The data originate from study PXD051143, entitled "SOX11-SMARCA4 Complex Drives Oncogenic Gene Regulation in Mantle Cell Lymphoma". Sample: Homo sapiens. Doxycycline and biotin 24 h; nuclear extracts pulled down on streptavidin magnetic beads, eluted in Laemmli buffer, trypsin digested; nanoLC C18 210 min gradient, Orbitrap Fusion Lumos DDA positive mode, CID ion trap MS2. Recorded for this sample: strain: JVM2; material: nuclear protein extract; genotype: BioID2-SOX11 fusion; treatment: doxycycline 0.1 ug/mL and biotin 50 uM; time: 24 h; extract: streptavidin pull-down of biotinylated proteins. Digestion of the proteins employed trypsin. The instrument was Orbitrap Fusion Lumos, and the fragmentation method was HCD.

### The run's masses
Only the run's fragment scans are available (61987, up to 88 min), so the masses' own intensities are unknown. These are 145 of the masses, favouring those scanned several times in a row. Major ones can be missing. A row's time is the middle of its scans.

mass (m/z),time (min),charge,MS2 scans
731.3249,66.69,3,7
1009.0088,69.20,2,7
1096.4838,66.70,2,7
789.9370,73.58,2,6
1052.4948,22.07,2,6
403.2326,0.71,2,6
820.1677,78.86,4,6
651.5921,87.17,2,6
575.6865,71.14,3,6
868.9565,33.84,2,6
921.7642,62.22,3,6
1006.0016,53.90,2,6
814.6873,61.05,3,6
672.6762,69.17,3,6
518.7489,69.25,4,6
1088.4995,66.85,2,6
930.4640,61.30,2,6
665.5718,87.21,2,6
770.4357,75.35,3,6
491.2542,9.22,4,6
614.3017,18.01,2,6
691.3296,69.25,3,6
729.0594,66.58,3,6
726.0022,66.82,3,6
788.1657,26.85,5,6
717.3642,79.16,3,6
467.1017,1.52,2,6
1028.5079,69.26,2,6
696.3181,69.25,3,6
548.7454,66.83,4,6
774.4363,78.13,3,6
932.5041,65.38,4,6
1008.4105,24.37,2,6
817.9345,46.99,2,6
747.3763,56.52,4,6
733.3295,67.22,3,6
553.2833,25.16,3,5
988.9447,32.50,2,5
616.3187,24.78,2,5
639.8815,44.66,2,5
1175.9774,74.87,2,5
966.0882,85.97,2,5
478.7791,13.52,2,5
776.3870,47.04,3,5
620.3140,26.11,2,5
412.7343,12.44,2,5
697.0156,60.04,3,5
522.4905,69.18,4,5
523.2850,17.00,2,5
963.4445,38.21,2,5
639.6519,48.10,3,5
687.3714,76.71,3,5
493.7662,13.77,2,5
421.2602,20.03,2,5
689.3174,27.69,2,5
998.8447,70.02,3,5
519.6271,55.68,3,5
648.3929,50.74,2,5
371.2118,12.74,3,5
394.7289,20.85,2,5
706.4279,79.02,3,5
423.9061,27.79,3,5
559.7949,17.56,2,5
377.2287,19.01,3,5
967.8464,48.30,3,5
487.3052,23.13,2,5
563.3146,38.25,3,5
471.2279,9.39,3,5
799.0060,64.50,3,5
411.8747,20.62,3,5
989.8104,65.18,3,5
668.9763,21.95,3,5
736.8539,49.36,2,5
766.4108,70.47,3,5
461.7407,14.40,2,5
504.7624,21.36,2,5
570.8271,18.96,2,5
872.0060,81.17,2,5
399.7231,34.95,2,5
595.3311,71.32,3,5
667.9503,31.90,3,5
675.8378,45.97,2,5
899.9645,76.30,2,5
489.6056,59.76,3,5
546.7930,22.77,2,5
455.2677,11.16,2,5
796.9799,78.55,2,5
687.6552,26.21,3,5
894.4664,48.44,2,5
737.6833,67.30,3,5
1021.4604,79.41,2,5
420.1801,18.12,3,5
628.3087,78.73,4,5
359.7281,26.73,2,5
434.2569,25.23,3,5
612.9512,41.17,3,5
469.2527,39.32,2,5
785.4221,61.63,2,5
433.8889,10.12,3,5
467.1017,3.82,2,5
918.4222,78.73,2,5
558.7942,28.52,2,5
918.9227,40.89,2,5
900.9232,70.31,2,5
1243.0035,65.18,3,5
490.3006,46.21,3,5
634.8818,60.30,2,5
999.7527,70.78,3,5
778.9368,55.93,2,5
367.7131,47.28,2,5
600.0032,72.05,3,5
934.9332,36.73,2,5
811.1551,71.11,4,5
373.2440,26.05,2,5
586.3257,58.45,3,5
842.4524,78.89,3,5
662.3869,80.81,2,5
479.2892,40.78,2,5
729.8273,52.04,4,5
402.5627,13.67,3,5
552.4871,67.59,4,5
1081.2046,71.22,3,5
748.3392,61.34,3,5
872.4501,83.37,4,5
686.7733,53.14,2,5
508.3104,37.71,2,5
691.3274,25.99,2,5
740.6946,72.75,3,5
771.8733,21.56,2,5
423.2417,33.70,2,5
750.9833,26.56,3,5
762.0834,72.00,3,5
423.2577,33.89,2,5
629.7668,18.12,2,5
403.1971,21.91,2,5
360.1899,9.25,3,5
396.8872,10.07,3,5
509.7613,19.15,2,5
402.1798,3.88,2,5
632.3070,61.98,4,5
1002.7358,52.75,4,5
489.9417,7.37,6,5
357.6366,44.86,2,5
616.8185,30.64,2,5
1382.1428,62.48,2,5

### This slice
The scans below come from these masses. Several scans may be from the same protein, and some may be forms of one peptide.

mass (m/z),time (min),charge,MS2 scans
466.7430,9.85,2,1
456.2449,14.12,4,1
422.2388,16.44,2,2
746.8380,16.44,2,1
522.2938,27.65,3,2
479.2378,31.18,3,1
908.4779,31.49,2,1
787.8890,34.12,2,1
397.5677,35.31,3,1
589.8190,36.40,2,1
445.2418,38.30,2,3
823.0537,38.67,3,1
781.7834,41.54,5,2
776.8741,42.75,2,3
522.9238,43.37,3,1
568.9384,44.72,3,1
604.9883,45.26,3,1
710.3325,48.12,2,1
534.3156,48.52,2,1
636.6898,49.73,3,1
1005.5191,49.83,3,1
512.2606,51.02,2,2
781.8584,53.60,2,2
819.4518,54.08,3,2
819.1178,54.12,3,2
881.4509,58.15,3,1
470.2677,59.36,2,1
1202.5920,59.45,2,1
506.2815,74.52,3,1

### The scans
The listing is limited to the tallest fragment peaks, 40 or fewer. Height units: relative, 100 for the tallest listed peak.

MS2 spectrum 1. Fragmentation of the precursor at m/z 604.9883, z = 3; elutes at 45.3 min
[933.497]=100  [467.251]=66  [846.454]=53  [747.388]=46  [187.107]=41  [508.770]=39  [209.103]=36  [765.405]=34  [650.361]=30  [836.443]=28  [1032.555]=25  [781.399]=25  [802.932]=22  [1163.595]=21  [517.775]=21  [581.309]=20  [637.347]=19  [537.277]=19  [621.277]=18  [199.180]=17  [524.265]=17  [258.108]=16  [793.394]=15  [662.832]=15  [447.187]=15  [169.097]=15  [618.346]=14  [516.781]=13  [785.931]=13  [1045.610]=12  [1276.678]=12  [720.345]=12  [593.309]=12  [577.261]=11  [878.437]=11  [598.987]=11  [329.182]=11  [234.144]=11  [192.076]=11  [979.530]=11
Candidate sequences:
1) AHSIQIMK[Carboxymethyl]VEEIAASK - 75%
Source protein: Large ribosomal subunit protein eL20 (RPL18A, Q02543), if the peptide is right
Ions assigned: 234.144 [y2]; 618.346 [y6]; 747.388 [y7]; 846.454 [y8]; 1032.555 [y9]; 516.781 [y9^2]; 1163.595 [y10]; 1276.678 [y11]; 802.932 [y14^2]; 581.309 [y15^3]; 209.103 [b2]; 537.277 [b5]; 650.361 [b6]; 781.399 [b7]; 662.832 [b11^2]; 598.987 [precursor-H2O^3]; 329.182 [internal SIQ]

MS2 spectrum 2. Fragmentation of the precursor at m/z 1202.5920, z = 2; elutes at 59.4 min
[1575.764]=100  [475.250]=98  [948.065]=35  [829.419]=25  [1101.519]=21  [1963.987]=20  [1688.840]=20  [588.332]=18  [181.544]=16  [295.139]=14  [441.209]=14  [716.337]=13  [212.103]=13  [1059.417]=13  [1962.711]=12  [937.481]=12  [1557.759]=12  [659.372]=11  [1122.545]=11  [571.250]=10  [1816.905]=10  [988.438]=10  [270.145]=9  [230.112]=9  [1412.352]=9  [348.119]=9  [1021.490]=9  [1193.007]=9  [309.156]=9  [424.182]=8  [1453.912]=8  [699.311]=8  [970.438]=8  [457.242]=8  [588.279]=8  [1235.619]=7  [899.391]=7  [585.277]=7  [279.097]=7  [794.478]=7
Candidate sequences:
1) NPTQFQLPNELTC[Carbamidomethyl]TTALPGSSK - 99%
Source protein: PHD finger protein 12 (PHF12, Q96QT6)
Ions assigned: 475.250 [y5]; 588.332 [y6]; 659.372 [y7]; 1021.490 [y10]; 1122.545 [y11]; 1235.619 [y12]; 1575.764 [y15]; 1688.840 [y16]; 1816.905 [y17]; 1963.987 [y18]; 212.103 [b2]; 441.209 [b4]; 588.279 [b5]; 716.337 [b6]; 829.419 [b7]; 457.242 [y5-H2O]; 1557.759 [y15-H2O]; 295.139 [b3-H2O]; 424.182 [b4-NH3]; 571.250 [b5-NH3]; 699.311 [b6-NH3]; 230.112 [internal TQ]

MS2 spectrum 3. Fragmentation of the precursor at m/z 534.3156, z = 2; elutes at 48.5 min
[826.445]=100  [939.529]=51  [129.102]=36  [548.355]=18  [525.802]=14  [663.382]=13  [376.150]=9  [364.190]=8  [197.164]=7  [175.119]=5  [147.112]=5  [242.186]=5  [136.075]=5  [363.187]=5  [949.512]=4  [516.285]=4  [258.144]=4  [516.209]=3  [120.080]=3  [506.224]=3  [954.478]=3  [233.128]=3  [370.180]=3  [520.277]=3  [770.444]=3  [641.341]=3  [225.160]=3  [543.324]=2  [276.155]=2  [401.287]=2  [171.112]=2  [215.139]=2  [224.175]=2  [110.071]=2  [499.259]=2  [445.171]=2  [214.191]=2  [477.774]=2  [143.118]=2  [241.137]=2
Candidate sequences:
1) KIYDFLIR - 99%
Source protein: Transcriptional adapter 2-alpha (TADA2A, O75478)
Ions assigned: 175.119 [y1]; 401.287 [y3]; 548.355 [y4]; 663.382 [y5]; 826.445 [y6]; 939.529 [y7]; 242.186 [b2]; 520.277 [b4]; 224.175 [b2-H2O]; 225.160 [b2-NH3]; 214.191 [a2]; 525.802 [precursor-NH3^2]; 120.080 [imm F]; 136.075 [imm Y]

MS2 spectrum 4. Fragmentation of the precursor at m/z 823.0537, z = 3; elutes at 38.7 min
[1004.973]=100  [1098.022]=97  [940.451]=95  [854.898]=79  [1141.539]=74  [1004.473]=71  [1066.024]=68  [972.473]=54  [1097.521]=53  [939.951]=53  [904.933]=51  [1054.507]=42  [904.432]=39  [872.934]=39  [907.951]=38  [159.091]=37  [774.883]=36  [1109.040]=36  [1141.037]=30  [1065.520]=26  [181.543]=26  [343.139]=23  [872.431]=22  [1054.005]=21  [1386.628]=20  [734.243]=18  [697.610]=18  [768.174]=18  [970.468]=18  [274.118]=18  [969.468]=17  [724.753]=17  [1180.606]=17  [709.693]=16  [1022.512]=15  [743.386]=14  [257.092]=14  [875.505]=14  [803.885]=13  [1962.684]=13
Candidate sequences:
1) WSSVEAVC[Carbamidomethyl]GYGSQEALPM[Oxidation]RPAR - 90%
Source protein: TAF6-like RNA polymerase II p300/CBP-associated factor-associated factor 65 kDa subunit 6L (TAF6L, Q9Y6J9)
Ions assigned: 774.883 [y14^2]; 854.898 [y15^2]; 904.432 [y16^2]; 939.951 [y17^2]; 1004.473 [y18^2]; 1054.005 [y19^2]; 1097.521 [y20^2]; 1141.037 [y21^2]; 274.118 [b2]; 872.431 [y16-CH4SO^2]; 907.951 [y17-CH4SO^2]; 972.473 [y18-CH4SO^2]; 1065.520 [y20-CH4SO^2]; 1109.040 [y21-CH4SO^2]; 343.139 [b3-H2O]; 159.091 [imm W]; 872.934 [y16-CH4SO^2 M+1]; 904.933 [y16^2 M+1]; 940.451 [y17^2 M+1]; 1004.973 [y18^2 M+1]; 1054.507 [y19^2 M+1]; 1098.022 [y20^2 M+1]; 1141.539 [y21^2 M+1]

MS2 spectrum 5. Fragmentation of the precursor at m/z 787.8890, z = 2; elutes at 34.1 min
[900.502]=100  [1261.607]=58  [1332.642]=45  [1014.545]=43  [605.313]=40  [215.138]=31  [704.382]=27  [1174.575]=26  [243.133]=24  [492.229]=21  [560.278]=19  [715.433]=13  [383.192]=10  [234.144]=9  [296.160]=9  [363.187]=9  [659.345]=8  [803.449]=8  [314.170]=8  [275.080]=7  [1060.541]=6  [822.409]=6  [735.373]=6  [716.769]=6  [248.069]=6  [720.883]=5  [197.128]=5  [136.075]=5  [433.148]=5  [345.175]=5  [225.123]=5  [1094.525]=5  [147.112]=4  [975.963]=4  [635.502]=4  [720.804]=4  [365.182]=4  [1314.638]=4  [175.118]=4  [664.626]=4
Candidate sequences:
1) ELASC[Carbamidomethyl]NPVVLEESK - 99%
Source protein: Chromodomain Y-like protein (CDYL, Q9Y232)
Ions assigned: 147.112 [y1]; 234.144 [y2]; 363.187 [y3]; 492.229 [y4]; 605.313 [y5]; 704.382 [y6]; 803.449 [y7]; 900.502 [y8]; 1014.545 [y9]; 1174.575 [y10]; 1261.607 [y11]; 1332.642 [y12]; 243.133 [b2]; 314.170 [b3]; 345.175 [y3-H2O]; 1314.638 [y12-H2O]; 225.123 [b2-H2O]; 296.160 [b3-H2O]; 383.192 [b4-H2O]; 215.138 [a2]; 197.128 [internal PV]; 248.069 [internal SC[Carbamidomethyl]]; 275.080 [internal C[Carbamidomethyl]N]; 433.148 [internal ASC[Carbamidomethyl]N]

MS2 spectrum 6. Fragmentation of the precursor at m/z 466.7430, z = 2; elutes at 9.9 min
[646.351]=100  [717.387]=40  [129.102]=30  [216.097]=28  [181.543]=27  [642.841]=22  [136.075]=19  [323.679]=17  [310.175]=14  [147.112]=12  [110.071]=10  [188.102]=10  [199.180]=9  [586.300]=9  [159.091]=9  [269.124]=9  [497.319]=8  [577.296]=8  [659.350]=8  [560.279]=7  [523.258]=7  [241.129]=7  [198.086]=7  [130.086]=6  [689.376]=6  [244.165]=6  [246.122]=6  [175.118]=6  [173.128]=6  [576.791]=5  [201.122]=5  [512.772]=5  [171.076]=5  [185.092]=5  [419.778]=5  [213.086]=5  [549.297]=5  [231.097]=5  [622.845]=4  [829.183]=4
Candidate sequences:
1) NTAPSLSSR - 99%
Source protein: Chromodomain Y-like protein (CDYL, Q9Y232)
Ions assigned: 175.118 [y1]; 549.297 [y5]; 646.351 [y6]; 323.679 [y6^2]; 717.387 [y7]; 216.097 [b2]; 198.086 [b2-H2O]; 269.124 [b3-H2O]; 188.102 [a2]; 173.128 [internal SL-CO]; 185.092 [internal PS]; 201.122 [internal SL]

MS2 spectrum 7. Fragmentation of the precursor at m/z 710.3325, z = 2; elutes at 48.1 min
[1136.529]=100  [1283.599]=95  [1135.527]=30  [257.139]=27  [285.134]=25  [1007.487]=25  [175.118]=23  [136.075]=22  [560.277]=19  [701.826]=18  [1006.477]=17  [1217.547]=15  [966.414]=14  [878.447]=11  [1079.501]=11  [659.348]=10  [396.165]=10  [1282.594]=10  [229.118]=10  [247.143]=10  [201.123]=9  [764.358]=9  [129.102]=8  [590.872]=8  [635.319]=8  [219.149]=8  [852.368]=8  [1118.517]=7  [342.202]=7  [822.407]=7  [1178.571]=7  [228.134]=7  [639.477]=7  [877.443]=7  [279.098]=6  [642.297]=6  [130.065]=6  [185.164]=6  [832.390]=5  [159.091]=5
Candidate sequences:
1) HFEELETIMDR - 99%
Source protein: SWI/SNF complex subunit SMARCC2 (SMARCC2, Q8TAQ2) (or a close relative)
Ions assigned: 175.118 [y1]; 635.319 [y5]; 764.358 [y6]; 877.443 [y7]; 1006.477 [y8]; 1135.527 [y9]; 1282.594 [y10]; 285.134 [b2]; 396.165 [b3-H2O]; 257.139 [a2]

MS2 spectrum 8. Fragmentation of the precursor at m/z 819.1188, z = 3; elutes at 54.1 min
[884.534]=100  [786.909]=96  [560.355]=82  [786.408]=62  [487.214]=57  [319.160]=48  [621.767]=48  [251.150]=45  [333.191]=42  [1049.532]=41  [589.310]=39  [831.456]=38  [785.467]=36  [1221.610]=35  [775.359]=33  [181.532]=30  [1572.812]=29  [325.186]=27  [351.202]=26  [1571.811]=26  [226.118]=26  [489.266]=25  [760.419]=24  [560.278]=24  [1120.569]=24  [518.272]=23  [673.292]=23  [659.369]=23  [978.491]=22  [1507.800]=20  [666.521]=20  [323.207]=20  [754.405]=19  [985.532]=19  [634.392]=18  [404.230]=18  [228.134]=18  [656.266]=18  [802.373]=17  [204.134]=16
Candidate sequences:
1) IHPLVPQVPGPVTAAM[Oxidation]ATGLAVN[Deamidated]GK - 99%
Source protein: Chromodomain Y-like protein (CDYL, Q9Y232)
Ions assigned: 204.134 [y2]; 319.160 [y3]; 489.266 [y5]; 659.369 [y7]; 760.419 [y8]; 831.456 [y9]; 978.491 [y10]; 1049.532 [y11]; 1120.569 [y12]; 1221.610 [y13]; 1571.811 [y17]; 786.408 [y17^2]; 251.150 [b2]; 560.355 [b5]; 785.467 [b7]; 884.534 [b8]; 985.532 [y11-CH4SO]; 1507.800 [y17-CH4SO]; 754.405 [y17-CH4SO^2]; 226.118 [internal PQ]; 228.134 [internal QV]; 325.186 [internal VPQ]; 351.202 [internal VPGP]; 634.392 [internal PLVPQV]; 786.909 [y17^2 M+1]; 1572.812 [y17 M+1]

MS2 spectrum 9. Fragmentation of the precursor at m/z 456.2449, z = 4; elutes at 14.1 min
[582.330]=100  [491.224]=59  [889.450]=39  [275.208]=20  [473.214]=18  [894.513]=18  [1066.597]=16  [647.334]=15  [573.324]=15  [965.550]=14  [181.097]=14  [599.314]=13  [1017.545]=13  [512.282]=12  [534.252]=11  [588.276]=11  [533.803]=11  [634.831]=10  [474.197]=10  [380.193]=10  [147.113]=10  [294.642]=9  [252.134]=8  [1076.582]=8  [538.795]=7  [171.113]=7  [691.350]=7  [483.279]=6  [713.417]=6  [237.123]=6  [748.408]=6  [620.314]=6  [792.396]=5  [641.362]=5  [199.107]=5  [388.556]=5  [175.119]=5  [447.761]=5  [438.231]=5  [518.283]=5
Candidate sequences:
1) FGTGQPAPTAPRPPGDKK - 99%
Source protein: TAF6-like RNA polymerase II p300/CBP-associated factor-associated factor 65 kDa subunit 6L (TAF6L, Q9Y6J9)
Ions assigned: 147.113 [y1]; 275.208 [y2]; 641.362 [y6]; 894.513 [y8]; 447.761 [y8^2]; 965.550 [y9]; 483.279 [y9^2]; 1066.597 [y10]; 533.803 [y10^2]; 582.330 [y11^2]; 388.556 [y11^3]; 491.224 [b5]; 588.276 [b6]; 573.324 [y11-H2O^2]; 473.214 [b5-H2O]; 474.197 [b5-NH3]; 171.113 [internal PT-CO]; 181.097 [internal PT-H2O]; 199.107 [internal PT]; 252.134 [internal PPG]; 438.231 [internal PAPTA]; 620.314 [internal PRPPGD]

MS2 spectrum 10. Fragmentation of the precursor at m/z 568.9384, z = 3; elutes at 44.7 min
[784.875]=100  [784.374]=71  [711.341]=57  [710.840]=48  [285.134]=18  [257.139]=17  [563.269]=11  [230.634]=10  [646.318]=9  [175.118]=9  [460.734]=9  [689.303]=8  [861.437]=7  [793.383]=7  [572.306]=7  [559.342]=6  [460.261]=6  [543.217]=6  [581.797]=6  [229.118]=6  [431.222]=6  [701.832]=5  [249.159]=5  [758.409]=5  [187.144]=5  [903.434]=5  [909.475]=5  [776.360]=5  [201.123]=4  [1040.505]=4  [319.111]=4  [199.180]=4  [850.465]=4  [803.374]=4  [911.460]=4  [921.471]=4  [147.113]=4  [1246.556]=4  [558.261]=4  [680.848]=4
Candidate sequences:
1) HFEELETIMDRER - 99%
Source protein: SWI/SNF complex subunit SMARCC2 (SMARCC2, Q8TAQ2)
Ions assigned: 175.118 [y1]; 460.261 [y3]; 230.634 [y3^2]; 460.734 [y7^2]; 581.797 [y9^2]; 646.318 [y10^2]; 710.840 [y11^2]; 784.374 [y12^2]; 285.134 [b2]; 543.217 [b4]; 558.261 [y4-NH3]; 689.303 [y5-NH3]; 903.434 [y7-NH3]; 701.832 [y11-H2O^2]; 257.139 [a2]; 711.341 [y11^2 M+1]; 784.875 [y12^2 M+1]

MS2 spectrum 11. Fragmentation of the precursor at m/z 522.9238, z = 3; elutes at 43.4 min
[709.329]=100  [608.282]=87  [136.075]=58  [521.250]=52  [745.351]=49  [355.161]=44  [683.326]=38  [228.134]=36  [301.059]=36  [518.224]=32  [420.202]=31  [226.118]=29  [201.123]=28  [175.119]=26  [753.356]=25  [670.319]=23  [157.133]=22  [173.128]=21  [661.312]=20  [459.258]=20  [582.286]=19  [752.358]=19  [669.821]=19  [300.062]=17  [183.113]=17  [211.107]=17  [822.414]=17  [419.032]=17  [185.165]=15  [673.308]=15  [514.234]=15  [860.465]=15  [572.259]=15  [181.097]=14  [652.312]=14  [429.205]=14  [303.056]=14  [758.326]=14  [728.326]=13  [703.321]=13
Candidate sequences:
1) LNPQEYLTSTAC[Propionamide]R - 75%
Source protein: SWI/SNF complex subunit SMARCC2 (SMARCC2, Q8TAQ2) (or a close relative), if the peptide is right
Ions assigned: 175.119 [y1]; 420.202 [y3]; 521.250 [y4]; 608.282 [y5]; 709.329 [y6]; 822.414 [y7]; 670.319 [y11^2]; 228.134 [b2]; 582.286 [b5]; 745.351 [b6]; 661.312 [y11-H2O^2]; 211.107 [b2-NH3]; 728.326 [b6-NH3]; 226.118 [internal PQ]; 355.161 [internal PQE]; 518.224 [internal PQEY]; 136.075 [imm Y]

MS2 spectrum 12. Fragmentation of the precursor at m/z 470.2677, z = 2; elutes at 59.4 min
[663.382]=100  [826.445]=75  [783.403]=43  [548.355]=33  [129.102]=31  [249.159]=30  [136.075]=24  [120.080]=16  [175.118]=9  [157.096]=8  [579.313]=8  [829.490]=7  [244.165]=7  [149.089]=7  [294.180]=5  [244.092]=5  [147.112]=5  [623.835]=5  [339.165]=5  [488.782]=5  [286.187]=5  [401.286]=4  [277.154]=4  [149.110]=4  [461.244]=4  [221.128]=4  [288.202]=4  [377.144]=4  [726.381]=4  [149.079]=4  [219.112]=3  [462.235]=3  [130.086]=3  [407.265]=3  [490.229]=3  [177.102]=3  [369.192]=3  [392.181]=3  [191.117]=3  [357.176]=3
Compared with scan 3, the neutral mass is about 128.10 Da lighter. Recurring here: scan 3's y1, y3, y4, y5 and y6. Shifted by that mass: scan 3's b4 to 392.181 (b3 here).
Candidate sequences:
1) IYDFLIR - 99%
Source protein: Transcriptional adapter 2-alpha (TADA2A, O75478)
Ions assigned: 175.118 [y1]; 288.202 [y2]; 401.286 [y3]; 548.355 [y4]; 663.382 [y5]; 826.445 [y6]; 277.154 [b2]; 392.181 [b3]; 249.159 [a2]; 120.080 [imm F]; 136.075 [imm Y]

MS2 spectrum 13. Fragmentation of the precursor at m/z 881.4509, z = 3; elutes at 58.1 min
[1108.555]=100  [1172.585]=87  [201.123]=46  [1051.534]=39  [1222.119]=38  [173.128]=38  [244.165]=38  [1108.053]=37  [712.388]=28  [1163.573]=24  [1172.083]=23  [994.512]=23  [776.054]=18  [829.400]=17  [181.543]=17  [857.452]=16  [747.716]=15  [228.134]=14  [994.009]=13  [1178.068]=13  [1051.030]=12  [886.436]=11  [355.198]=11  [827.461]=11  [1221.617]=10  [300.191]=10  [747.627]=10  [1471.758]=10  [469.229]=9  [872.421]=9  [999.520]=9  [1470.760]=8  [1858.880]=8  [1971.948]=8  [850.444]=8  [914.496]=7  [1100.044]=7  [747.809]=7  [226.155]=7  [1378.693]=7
Candidate sequences:
1) SLVQNNC[Carbamidomethyl]LSRPNIFLC[Propionamide]PEIEPK - 75%
Source protein: SWI/SNF complex subunit SMARCC2 (SMARCC2, Q8TAQ2), if the peptide is right
Ions assigned: 244.165 [y2]; 712.388 [y6]; 886.436 [y7]; 999.520 [y8]; 1470.760 [y12]; 857.452 [y14^2]; 994.009 [y16^2]; 1051.030 [y17^2]; 1108.053 [y18^2]; 1172.083 [y19^2]; 1221.617 [y20^2]; 201.123 [b2]; 300.191 [b3]; 1172.585 [b10]; 226.155 [y2-H2O]; 355.198 [y3-H2O]; 1163.573 [y19-NH3^2]; 173.128 [a2]; 228.134 [internal VQ]; 469.229 [internal PEIE]; 994.512 [y16^2 M+1]; 1471.758 [y12 M+1]

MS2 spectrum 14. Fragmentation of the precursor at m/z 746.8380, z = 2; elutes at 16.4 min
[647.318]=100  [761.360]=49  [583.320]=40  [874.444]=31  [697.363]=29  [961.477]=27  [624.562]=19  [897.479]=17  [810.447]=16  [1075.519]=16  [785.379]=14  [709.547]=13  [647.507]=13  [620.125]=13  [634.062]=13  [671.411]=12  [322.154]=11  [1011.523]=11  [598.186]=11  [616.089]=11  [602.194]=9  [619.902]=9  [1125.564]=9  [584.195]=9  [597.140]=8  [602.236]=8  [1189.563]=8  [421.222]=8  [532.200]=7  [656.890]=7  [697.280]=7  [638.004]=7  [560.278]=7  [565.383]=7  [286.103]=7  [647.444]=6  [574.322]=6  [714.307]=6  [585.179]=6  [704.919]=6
Candidate sequences:
1) SSENNSLNPEVM[Oxidation]R - 99%
Source protein: Chromodomain Y-like protein (CDYL, Q9Y232)
Ions assigned: 322.154 [y2]; 421.222 [y3]; 647.318 [y5]; 761.360 [y6]; 874.444 [y7]; 961.477 [y8]; 1075.519 [y9]; 1189.563 [y10]; 532.200 [b5]; 583.320 [y5-CH4SO]; 697.363 [y6-CH4SO]; 810.447 [y7-CH4SO]; 897.479 [y8-CH4SO]; 1011.523 [y9-CH4SO]; 1125.564 [y10-CH4SO]; 286.103 [b3-H2O]; 714.307 [b7-H2O]

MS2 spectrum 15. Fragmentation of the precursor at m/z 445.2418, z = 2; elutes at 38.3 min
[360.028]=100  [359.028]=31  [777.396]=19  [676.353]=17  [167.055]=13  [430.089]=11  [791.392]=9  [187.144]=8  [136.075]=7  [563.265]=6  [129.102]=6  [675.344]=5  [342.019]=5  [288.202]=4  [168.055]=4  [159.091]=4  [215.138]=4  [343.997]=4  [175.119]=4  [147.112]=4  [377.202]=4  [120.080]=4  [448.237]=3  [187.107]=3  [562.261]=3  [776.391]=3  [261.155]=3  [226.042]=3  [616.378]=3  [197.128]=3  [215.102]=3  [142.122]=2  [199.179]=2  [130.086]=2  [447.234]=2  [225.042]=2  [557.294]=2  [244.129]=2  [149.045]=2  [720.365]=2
Candidate sequences:
1) ITIDWNK - 90%
Source protein: MAP3K12-binding inhibitory protein 1 (MBIP, Q9NS73)
Ions assigned: 147.112 [y1]; 261.155 [y2]; 447.234 [y3]; 562.261 [y4]; 675.344 [y5]; 776.391 [y6]; 215.138 [b2]; 129.102 [y1-H2O]; 130.086 [y1-NH3]; 244.129 [y2-NH3]; 197.128 [b2-H2O]; 187.144 [a2]; 159.091 [imm W]

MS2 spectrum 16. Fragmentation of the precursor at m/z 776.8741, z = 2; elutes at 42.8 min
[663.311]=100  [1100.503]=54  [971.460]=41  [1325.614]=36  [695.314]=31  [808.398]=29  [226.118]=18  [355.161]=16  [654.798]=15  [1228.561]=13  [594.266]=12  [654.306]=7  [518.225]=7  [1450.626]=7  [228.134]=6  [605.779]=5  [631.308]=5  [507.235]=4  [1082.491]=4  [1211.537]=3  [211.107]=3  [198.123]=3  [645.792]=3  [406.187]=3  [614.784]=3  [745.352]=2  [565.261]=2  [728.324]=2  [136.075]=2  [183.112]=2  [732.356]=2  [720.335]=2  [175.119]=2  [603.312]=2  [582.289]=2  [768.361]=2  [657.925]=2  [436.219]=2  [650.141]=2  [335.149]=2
Candidate sequences:
1) LNPQEYLTSTAC[Carbamidomethyl]R - 99%
Source protein: SWI/SNF complex subunit SMARCC2 (SMARCC2, Q8TAQ2) (or a close relative)
Ions assigned: 175.119 [y1]; 335.149 [y2]; 406.187 [y3]; 507.235 [y4]; 594.266 [y5]; 695.314 [y6]; 808.398 [y7]; 971.460 [y8]; 1100.503 [y9]; 1228.561 [y10]; 614.784 [y10^2]; 1325.614 [y11]; 663.311 [y11^2]; 720.335 [y12^2]; 228.134 [b2]; 582.289 [b5]; 745.352 [b6]; 1082.491 [y9-H2O]; 1211.537 [y10-NH3]; 605.779 [y10-H2O^2]; 654.306 [y11-H2O^2]; 654.798 [y11-NH3^2]; 211.107 [b2-NH3]; 436.219 [b4-NH3]; 565.261 [b5-NH3]; 728.324 [b6-NH3]; 768.361 [precursor-NH3^2]; 198.123 [internal PQ-CO]; 226.118 [internal PQ]; 355.161 [internal PQE]; 518.225 [internal PQEY]; 631.308 [internal PQEYL]; 732.356 [internal PQEYLT]; 136.075 [imm Y]

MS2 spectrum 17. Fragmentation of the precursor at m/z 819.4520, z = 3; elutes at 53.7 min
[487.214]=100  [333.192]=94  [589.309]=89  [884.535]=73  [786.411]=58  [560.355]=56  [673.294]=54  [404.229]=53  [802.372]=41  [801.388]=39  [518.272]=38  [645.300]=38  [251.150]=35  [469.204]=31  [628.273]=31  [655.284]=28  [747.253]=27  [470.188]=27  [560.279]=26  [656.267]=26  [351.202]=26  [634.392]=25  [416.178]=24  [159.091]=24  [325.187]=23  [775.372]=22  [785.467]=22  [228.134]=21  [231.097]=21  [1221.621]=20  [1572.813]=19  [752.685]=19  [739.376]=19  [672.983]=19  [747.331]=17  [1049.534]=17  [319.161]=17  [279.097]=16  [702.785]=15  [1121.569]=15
Candidate sequences:
1) IHPLVPQVPGPVTAAM[Oxidation]ATGLAVN[Deamidated]GK via the M+1 peak - 35%
Source protein: Chromodomain Y-like protein (CDYL, Q9Y232), if the peptide is right
Ions assigned: 319.161 [y3]; 1049.534 [y11]; 1221.621 [y13]; 786.411 [y17^2]; 251.150 [b2]; 560.355 [b5]; 785.467 [b7]; 884.535 [b8]; 325.187 [internal VPQ]; 351.202 [internal VPGP]; 634.392 [internal PLVPQV]

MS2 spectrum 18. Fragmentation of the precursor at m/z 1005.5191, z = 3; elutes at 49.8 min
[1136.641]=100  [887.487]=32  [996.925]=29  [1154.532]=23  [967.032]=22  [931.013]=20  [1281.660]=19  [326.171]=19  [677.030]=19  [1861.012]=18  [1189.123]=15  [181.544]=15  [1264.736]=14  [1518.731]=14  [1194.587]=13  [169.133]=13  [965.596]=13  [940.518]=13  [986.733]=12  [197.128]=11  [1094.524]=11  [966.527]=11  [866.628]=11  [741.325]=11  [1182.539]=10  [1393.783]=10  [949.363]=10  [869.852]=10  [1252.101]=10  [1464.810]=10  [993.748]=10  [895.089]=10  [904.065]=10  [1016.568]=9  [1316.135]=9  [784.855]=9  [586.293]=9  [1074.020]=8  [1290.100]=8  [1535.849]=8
Candidate sequences:
1) PVEQGQEDTVAPEVAAEKPVGALLGPGAER - 90%
Source protein: Chromodomain Y-like protein (CDYL, Q9Y232)
Ions assigned: 586.293 [y6]; 940.518 [y10]; 1136.641 [y12]; 1264.736 [y13]; 1393.783 [y14]; 1464.810 [y15]; 1535.849 [y16]; 1861.012 [y19]; 931.013 [y19^2]; 966.527 [y20^2]; 197.128 [b2]; 326.171 [b3]; 1154.532 [b11]; 169.133 [a2]; 967.032 [y20^2 M+1]

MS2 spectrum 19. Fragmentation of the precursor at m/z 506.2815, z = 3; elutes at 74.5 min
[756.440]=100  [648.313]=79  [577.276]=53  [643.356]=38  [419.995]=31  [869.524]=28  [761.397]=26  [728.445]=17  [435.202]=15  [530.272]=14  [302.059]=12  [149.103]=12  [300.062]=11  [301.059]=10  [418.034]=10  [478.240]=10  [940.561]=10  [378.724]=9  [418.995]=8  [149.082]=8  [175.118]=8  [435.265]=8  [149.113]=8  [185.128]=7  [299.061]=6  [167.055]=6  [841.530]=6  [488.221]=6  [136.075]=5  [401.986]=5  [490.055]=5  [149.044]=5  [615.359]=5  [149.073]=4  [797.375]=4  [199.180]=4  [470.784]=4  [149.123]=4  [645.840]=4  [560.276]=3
Candidate sequences:
1) RPFELLIAAAMER - 99%
Source protein: PHD finger protein 12 (PHF12, Q96QT6)
Ions assigned: 175.118 [y1]; 435.202 [y3]; 577.276 [y5]; 648.313 [y6]; 761.397 [y7]; 530.272 [b4]; 643.356 [b5]; 756.440 [b6]; 378.724 [b6^2]; 869.524 [b7]; 435.265 [b7^2]; 940.561 [b8]; 470.784 [b8^2]; 615.359 [a5]; 728.445 [a6]; 841.530 [a7]; 185.128 [internal IA]

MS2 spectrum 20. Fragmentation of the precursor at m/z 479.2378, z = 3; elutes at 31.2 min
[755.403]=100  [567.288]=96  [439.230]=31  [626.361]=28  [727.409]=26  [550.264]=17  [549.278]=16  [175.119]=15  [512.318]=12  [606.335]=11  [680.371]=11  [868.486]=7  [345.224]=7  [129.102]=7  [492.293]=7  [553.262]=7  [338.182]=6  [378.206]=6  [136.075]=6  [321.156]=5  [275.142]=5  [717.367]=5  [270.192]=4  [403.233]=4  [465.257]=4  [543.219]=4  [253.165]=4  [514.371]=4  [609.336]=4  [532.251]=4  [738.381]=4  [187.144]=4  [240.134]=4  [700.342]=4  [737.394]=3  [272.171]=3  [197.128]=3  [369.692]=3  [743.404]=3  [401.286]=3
Candidate sequences:
1) EKPTDMQNFGLR - 90%
Source protein: SWI/SNF complex subunit SMARCC2 (SMARCC2, Q8TAQ2)
Ions assigned: 175.119 [y1]; 345.224 [y3]; 492.293 [y4]; 606.335 [y5]; 270.192 [y2-H2O]; 717.367 [y6-NH3]; 532.251 [y9-H2O^2]; 240.134 [b2-H2O]; 553.262 [b5-H2O]

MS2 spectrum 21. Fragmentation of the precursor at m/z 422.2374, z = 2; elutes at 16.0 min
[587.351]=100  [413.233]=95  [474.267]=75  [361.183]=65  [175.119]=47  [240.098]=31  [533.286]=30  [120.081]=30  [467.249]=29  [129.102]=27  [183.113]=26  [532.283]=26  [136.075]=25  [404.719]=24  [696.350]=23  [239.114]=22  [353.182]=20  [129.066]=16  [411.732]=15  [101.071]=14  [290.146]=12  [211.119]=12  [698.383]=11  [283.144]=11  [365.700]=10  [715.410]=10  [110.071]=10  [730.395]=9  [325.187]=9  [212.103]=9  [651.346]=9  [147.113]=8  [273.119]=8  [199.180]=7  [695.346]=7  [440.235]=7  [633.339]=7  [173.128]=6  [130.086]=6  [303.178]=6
Candidate sequences:
1) QQLLADR - 99%
Source protein: SWI/SNF complex subunit SMARCC2 (SMARCC2, Q8TAQ2)
Ions assigned: 175.119 [y1]; 290.146 [y2]; 361.183 [y3]; 474.267 [y4]; 587.351 [y5]; 715.410 [y6]; 273.119 [y2-NH3]; 698.383 [y6-NH3]; 239.114 [b2-H2O]; 240.098 [b2-NH3]; 353.182 [b3-NH3]; 651.346 [b6-H2O]; 101.071 [a1]; 413.233 [precursor-H2O^2]

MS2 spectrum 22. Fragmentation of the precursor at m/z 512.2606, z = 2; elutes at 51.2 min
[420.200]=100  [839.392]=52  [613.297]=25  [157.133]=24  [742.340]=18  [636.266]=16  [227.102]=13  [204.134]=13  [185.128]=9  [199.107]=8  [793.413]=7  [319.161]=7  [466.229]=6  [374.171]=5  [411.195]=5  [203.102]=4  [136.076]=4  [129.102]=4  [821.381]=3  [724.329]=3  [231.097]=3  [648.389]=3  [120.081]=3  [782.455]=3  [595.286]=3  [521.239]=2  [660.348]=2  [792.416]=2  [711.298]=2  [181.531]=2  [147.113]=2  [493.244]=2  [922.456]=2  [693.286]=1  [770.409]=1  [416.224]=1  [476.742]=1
Candidate sequences:
1) ALPEFFN[Deamidated]GK - 99%
Source protein: SWI/SNF complex subunit SMARCC2 (SMARCC2, Q8TAQ2) (or a close relative)
Ions assigned: 147.113 [y1]; 204.134 [y2]; 319.161 [y3]; 466.229 [y4]; 613.297 [y5]; 742.340 [y6]; 839.392 [y7]; 420.200 [y7^2]; 476.742 [y8^2]; 185.128 [b2]; 129.102 [y1-H2O]; 724.329 [y6-H2O]; 821.381 [y7-H2O]; 411.195 [y7-H2O^2]; 157.133 [a2]; 199.107 [internal PE-CO]; 227.102 [internal PE]; 374.171 [internal PEF]; 521.239 [internal PEFF]; 636.266 [internal PEFFN[Deamidated]]; 693.286 [internal PEFFN[Deamidated]G]; 120.081 [imm F]

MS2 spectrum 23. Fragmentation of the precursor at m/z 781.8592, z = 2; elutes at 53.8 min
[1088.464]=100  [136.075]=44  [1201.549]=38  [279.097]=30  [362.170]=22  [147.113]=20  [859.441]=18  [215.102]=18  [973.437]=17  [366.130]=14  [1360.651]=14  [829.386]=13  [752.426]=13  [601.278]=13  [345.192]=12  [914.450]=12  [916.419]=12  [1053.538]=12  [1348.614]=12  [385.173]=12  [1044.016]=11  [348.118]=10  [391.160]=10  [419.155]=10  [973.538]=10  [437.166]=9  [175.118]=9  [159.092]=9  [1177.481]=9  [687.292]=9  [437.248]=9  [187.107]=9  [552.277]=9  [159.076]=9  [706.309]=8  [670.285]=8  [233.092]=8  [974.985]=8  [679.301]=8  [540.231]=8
Candidate sequences:
1) DVFLN[Deamidated]GSYNDYVR - 99%
Source protein: YTH domain-containing protein 1 (YTHDC1, Q96MU7)
Ions assigned: 175.118 [y1]; 437.248 [y3]; 552.277 [y4]; 829.386 [y6]; 916.419 [y7]; 973.437 [y8]; 1088.464 [y9]; 1201.549 [y10]; 601.278 [y10^2]; 1348.614 [y11]; 215.102 [b2]; 362.170 [b3]; 187.107 [a2]; 279.097 [internal DY]; 136.075 [imm Y]

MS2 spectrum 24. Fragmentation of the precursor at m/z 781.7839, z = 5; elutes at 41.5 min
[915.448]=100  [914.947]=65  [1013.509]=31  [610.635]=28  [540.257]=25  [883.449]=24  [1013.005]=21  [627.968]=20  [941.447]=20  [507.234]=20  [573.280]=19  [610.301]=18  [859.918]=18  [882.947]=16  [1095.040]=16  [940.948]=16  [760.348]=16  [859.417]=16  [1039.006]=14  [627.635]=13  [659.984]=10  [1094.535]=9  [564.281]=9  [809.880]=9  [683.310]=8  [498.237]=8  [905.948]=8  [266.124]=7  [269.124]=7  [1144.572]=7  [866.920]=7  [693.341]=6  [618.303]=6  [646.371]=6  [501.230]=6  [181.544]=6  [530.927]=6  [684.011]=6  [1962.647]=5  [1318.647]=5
Candidate sequences:
1) HQGTVTEDKNNASHVVYPVPGNLEEEEWVRPVM[Oxidation]K - 90%
Source protein: SWI/SNF complex subunit SMARCC2 (SMARCC2, Q8TAQ2)
Ions assigned: 646.371 [y5]; 1318.647 [y10]; 914.947 [y15^2]; 610.301 [y15^3]; 1013.005 [y17^2]; 1094.535 [y18^2]; 266.124 [b2]; 760.348 [b14^2]; 507.234 [b14^3]; 809.880 [b15^2]; 540.257 [b15^3]; 859.417 [b16^2]; 573.280 [b16^3]; 940.948 [b17^2]; 627.635 [b17^3]; 659.984 [b18^3]; 1039.006 [b19^2]; 882.947 [y15-CH4SO^2]; 905.948 [y15-H2O^2]; 683.310 [b13-NH3^2]; 269.124 [internal PGN]; 610.635 [y15^3 M+1]; 627.968 [b17^3 M+1]; 859.918 [b16^2 M+1]; 883.449 [y15-CH4SO^2 M+1]; 915.448 [y15^2 M+1]; 941.447 [b17^2 M+1]; 1013.509 [y17^2 M+1]; 1095.040 [y18^2 M+1]

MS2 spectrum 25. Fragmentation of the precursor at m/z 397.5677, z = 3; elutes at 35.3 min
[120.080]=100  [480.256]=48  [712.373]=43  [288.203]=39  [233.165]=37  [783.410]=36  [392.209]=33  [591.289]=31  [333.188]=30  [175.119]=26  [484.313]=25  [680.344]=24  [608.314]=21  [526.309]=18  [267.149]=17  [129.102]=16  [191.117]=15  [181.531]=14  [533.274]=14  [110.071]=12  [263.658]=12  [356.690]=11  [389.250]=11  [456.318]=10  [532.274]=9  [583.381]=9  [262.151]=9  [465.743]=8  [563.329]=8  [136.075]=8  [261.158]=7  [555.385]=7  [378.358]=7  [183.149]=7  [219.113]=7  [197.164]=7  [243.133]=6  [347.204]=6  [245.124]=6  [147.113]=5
Candidate sequences:
1) KIEIVQFASR - 99%
Source protein: Mediator of RNA polymerase II transcription subunit 14 (MED14, O60244)
Ions assigned: 175.119 [y1]; 262.151 [y2]; 333.188 [y3]; 480.256 [y4]; 608.314 [y5]; 484.313 [b4]; 583.381 [b5]; 245.124 [y2-NH3]; 591.289 [y5-NH3]; 456.318 [a4]; 555.385 [a5]; 191.117 [internal FA-CO]; 219.113 [internal FA]; 243.133 [internal IE]; 120.080 [imm F]
Probable second peptide in the scan: LFFAGEHTIR (3+), giving 261.158 [b2]; 288.203 [y2]; 389.250 [y3]; 526.309 [y4]; 712.373 [y6]; 783.410 [y7]

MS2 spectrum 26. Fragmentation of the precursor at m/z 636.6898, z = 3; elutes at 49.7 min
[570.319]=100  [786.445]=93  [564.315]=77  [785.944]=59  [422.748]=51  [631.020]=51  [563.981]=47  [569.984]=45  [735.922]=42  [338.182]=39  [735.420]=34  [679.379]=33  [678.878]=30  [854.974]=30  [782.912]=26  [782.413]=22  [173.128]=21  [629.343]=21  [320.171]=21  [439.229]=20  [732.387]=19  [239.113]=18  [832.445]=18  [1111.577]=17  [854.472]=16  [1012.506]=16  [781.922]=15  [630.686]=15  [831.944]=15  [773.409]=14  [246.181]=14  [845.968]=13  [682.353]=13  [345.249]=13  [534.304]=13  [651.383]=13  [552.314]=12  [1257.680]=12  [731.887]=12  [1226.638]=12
Candidate sequences:
1) SLHTLVGQLDLRDDVVK - 99%
Source protein: MAP3K12-binding inhibitory protein 1 (MBIP, Q9NS73)
Ions assigned: 246.181 [y2]; 345.249 [y3]; 173.128 [y3^2]; 422.748 [y7^2]; 1257.680 [y11]; 629.343 [y11^2]; 678.878 [y12^2]; 735.420 [y13^2]; 785.944 [y14^2]; 854.472 [y15^2]; 569.984 [y15^3]; 338.182 [b3]; 439.229 [b4]; 552.314 [b5]; 651.383 [b6]; 782.413 [b14^2]; 831.944 [b15^2]; 320.171 [b3-H2O]; 534.304 [b5-H2O]; 773.409 [b14-H2O^2]; 630.686 [precursor-H2O^3]; 631.020 [precursor-NH3^3]; 239.113 [internal HT]; 679.379 [y12^2 M+1]; 735.922 [y13^2 M+1]; 782.912 [b14^2 M+1]; 786.445 [y14^2 M+1]; 832.445 [b15^2 M+1]; 854.974 [y15^2 M+1]

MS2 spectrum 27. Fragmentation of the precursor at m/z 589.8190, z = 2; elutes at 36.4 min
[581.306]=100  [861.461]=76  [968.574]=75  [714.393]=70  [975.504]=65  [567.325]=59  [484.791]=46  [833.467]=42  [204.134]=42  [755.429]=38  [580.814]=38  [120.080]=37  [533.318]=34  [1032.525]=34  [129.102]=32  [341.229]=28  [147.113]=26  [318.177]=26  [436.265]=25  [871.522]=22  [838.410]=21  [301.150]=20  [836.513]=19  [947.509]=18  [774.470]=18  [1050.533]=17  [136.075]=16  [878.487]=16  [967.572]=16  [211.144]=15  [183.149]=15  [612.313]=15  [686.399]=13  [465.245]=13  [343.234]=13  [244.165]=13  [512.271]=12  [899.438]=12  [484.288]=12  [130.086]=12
Candidate sequences:
1) RALPEFFNGK - 99%
Source protein: SWI/SNF complex subunit SMARCC2 (SMARCC2, Q8TAQ2) (or a close relative)
Ions assigned: 147.113 [y1]; 204.134 [y2]; 318.177 [y3]; 465.245 [y4]; 612.313 [y5]; 838.410 [y7]; 341.229 [b3]; 567.325 [b5]; 714.393 [b6]; 861.461 [b7]; 975.504 [b8]; 1032.525 [b9]; 129.102 [y1-H2O]; 130.086 [y1-NH3]; 301.150 [y3-NH3]; 686.399 [a6]; 833.467 [a7]; 947.509 [a8]; 580.814 [precursor-H2O^2]; 581.306 [precursor-NH3^2]; 183.149 [internal LP-CO]; 211.144 [internal LP]; 120.080 [imm F]

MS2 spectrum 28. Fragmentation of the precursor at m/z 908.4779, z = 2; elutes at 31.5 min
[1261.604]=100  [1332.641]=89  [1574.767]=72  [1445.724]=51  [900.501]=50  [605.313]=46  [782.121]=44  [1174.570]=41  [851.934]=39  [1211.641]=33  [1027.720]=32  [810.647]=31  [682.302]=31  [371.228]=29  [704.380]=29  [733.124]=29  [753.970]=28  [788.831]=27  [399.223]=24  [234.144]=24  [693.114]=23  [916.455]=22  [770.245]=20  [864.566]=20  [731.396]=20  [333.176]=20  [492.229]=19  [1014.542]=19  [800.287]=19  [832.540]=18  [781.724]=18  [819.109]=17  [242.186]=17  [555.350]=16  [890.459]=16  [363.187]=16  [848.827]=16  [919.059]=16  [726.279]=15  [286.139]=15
Against scan 5, the neutral mass is about 241.18 Da heavier. The peaks in common include that scan's y4, y5, y6, y8, y9, y10, y11 and y12. Shifted by that mass: scan 5's b3 to 555.350 (b5 here).
Candidate sequences:
1) IKELASC[Carbamidomethyl]NPVVLEESK - 99%
Source protein: Chromodomain Y-like protein (CDYL, Q9Y232)
Ions assigned: 234.144 [y2]; 363.187 [y3]; 492.229 [y4]; 605.313 [y5]; 704.380 [y6]; 900.501 [y8]; 1014.542 [y9]; 1174.570 [y10]; 1261.604 [y11]; 1332.641 [y12]; 1445.724 [y13]; 1574.767 [y14]; 851.934 [y15^2]; 242.186 [b2]; 371.228 [b3]; 555.350 [b5]; 916.455 [b8]; 1211.641 [b11]

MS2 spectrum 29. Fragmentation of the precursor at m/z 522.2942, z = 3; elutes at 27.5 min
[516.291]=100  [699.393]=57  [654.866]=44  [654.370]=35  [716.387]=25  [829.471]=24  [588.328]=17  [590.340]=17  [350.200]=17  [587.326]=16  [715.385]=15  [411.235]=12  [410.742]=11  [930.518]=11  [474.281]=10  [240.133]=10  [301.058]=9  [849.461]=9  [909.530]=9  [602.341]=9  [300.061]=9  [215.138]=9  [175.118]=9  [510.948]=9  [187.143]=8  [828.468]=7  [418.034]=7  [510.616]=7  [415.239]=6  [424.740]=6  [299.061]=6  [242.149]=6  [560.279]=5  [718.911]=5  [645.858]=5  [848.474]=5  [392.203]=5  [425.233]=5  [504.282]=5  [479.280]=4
Candidate sequences:
1) QKQ[Deamidated]NRPIPQWIR - 80%
2) Q[Deamidated]KQNRPIPQWIR - 15%
Source protein: Putative ribosomal protein eL39-like 5 (RPL39P5, Q59GN2) (or a close relative)
Ions assigned, taking the likeliest candidate: 175.118 [y1]; 474.281 [y3]; 602.341 [y4]; 699.393 [y5]; 350.200 [y5^2]; 909.530 [y7]; 590.340 [y9^2]; 654.866 [y10^2]; 718.911 [y11^2]; 240.133 [b2-NH3]; 848.474 [b7-H2O]; 849.461 [b7-NH3]; 424.740 [b7-H2O^2]; 425.233 [b7-NH3^2]; 516.291 [precursor-H2O^3]

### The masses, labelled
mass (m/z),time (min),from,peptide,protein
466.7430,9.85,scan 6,NTAPSLSSR,CDYL
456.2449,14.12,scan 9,FGTGQPAPTAPRPPGDKK,TAF6L
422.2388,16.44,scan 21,QQLLADR,SMARCC2
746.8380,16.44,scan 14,SSENNSLNPEVM[Oxidation]R,CDYL
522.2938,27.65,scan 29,QKQ[Deamidated]NRPIPQWIR (site uncertain),RPL39P5 (or a close relative)
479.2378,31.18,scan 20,EKPTDMQNFGLR,SMARCC2
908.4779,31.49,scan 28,IKELASC[Carbamidomethyl]NPVVLEESK,CDYL
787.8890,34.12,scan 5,ELASC[Carbamidomethyl]NPVVLEESK,CDYL
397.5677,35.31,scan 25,KIEIVQFASR,MED14
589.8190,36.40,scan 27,RALPEFFNGK,SMARCC2 (or a close relative)
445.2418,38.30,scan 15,ITIDWNK,MBIP
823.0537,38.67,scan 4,WSSVEAVC[Carbamidomethyl]GYGSQEALPM[Oxidation]RPAR,TAF6L
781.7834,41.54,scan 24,HQGTVTEDKNNASHVVYPVPGNLEEEEWVRPVM[Oxidation]K,SMARCC2
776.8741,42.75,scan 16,LNPQEYLTSTAC[Carbamidomethyl]R,SMARCC2 (or a close relative)
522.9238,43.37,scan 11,LNPQEYLTSTAC[Propionamide]R (uncertain),"SMARCC2 (or a close relative), if the peptide is right"
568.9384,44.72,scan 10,HFEELETIMDRER,SMARCC2
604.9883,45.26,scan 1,AHSIQIMK[Carboxymethyl]VEEIAASK (uncertain),"RPL18A, if the peptide is right"
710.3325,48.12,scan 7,HFEELETIMDR,SMARCC2 (or a close relative)
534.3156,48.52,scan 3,KIYDFLIR,TADA2A
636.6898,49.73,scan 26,SLHTLVGQLDLRDDVVK,MBIP
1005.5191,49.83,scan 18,PVEQGQEDTVAPEVAAEKPVGALLGPGAER,CDYL
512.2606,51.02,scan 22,ALPEFFN[Deamidated]GK,SMARCC2 (or a close relative)
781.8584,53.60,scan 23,DVFLN[Deamidated]GSYNDYVR,YTHDC1
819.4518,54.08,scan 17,IHPLVPQVPGPVTAAM[Oxidation]ATGLAVN[Deamidated]GK via the M+1 peak (only a guess),"CDYL, if the peptide is right"
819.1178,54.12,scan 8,IHPLVPQVPGPVTAAM[Oxidation]ATGLAVN[Deamidated]GK,CDYL
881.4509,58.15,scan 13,SLVQNNC[Carbamidomethyl]LSRPNIFLC[Propionamide]PEIEPK (uncertain),"SMARCC2, if the peptide is right"
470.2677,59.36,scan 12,IYDFLIR,TADA2A
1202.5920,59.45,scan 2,NPTQFQLPNELTC[Carbamidomethyl]TTALPGSSK,PHF12
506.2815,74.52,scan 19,RPFELLIAAAMER,PHF12

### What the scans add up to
- Scans 2 and 19: 2 peptides of PHD finger protein 12 (PHF12, Q96QT6). These scans cover residues 208-242 of its 1004 residues.
- Scans 3 and 12: 2 peptides of Transcriptional adapter 2-alpha (TADA2A, O75478). These scans cover residues 429-436 of its 443 residues.
- Scans 4 and 9: 2 peptides of TAF6-like RNA polymerase II p300/CBP-associated factor-associated factor 65 kDa subunit 6L (TAF6L, Q9Y6J9). These scans cover residues 74-95 and 456-473 of its 622 residues.
- Scans 5, 6, 8, 14, 18 and 28: 6 peptides of Chromodomain Y-like protein (CDYL, Q9Y232). These scans cover residues 176-184, 222-251, 260-284, 361-373 and 537-552 of its 598 residues. Scan 17 may belong here too.
- Scans 7, 10, 16, 20, 21, 22, 24 and 27: 8 peptides of SWI/SNF complex subunit SMARCC2 (SMARCC2, Q8TAQ2). These scans cover residues 163-196, 444-453, 475-487, 567-578, 905-917 and 925-931 of its 1214 residues. 4 of the peptides could also come from a close relative. Scans 11 and 13 may belong here too.
- Scans 15 and 26: 2 peptides of MAP3K12-binding inhibitory protein 1 (MBIP, Q9NS73). These scans cover residues 36-59 of its 344 residues.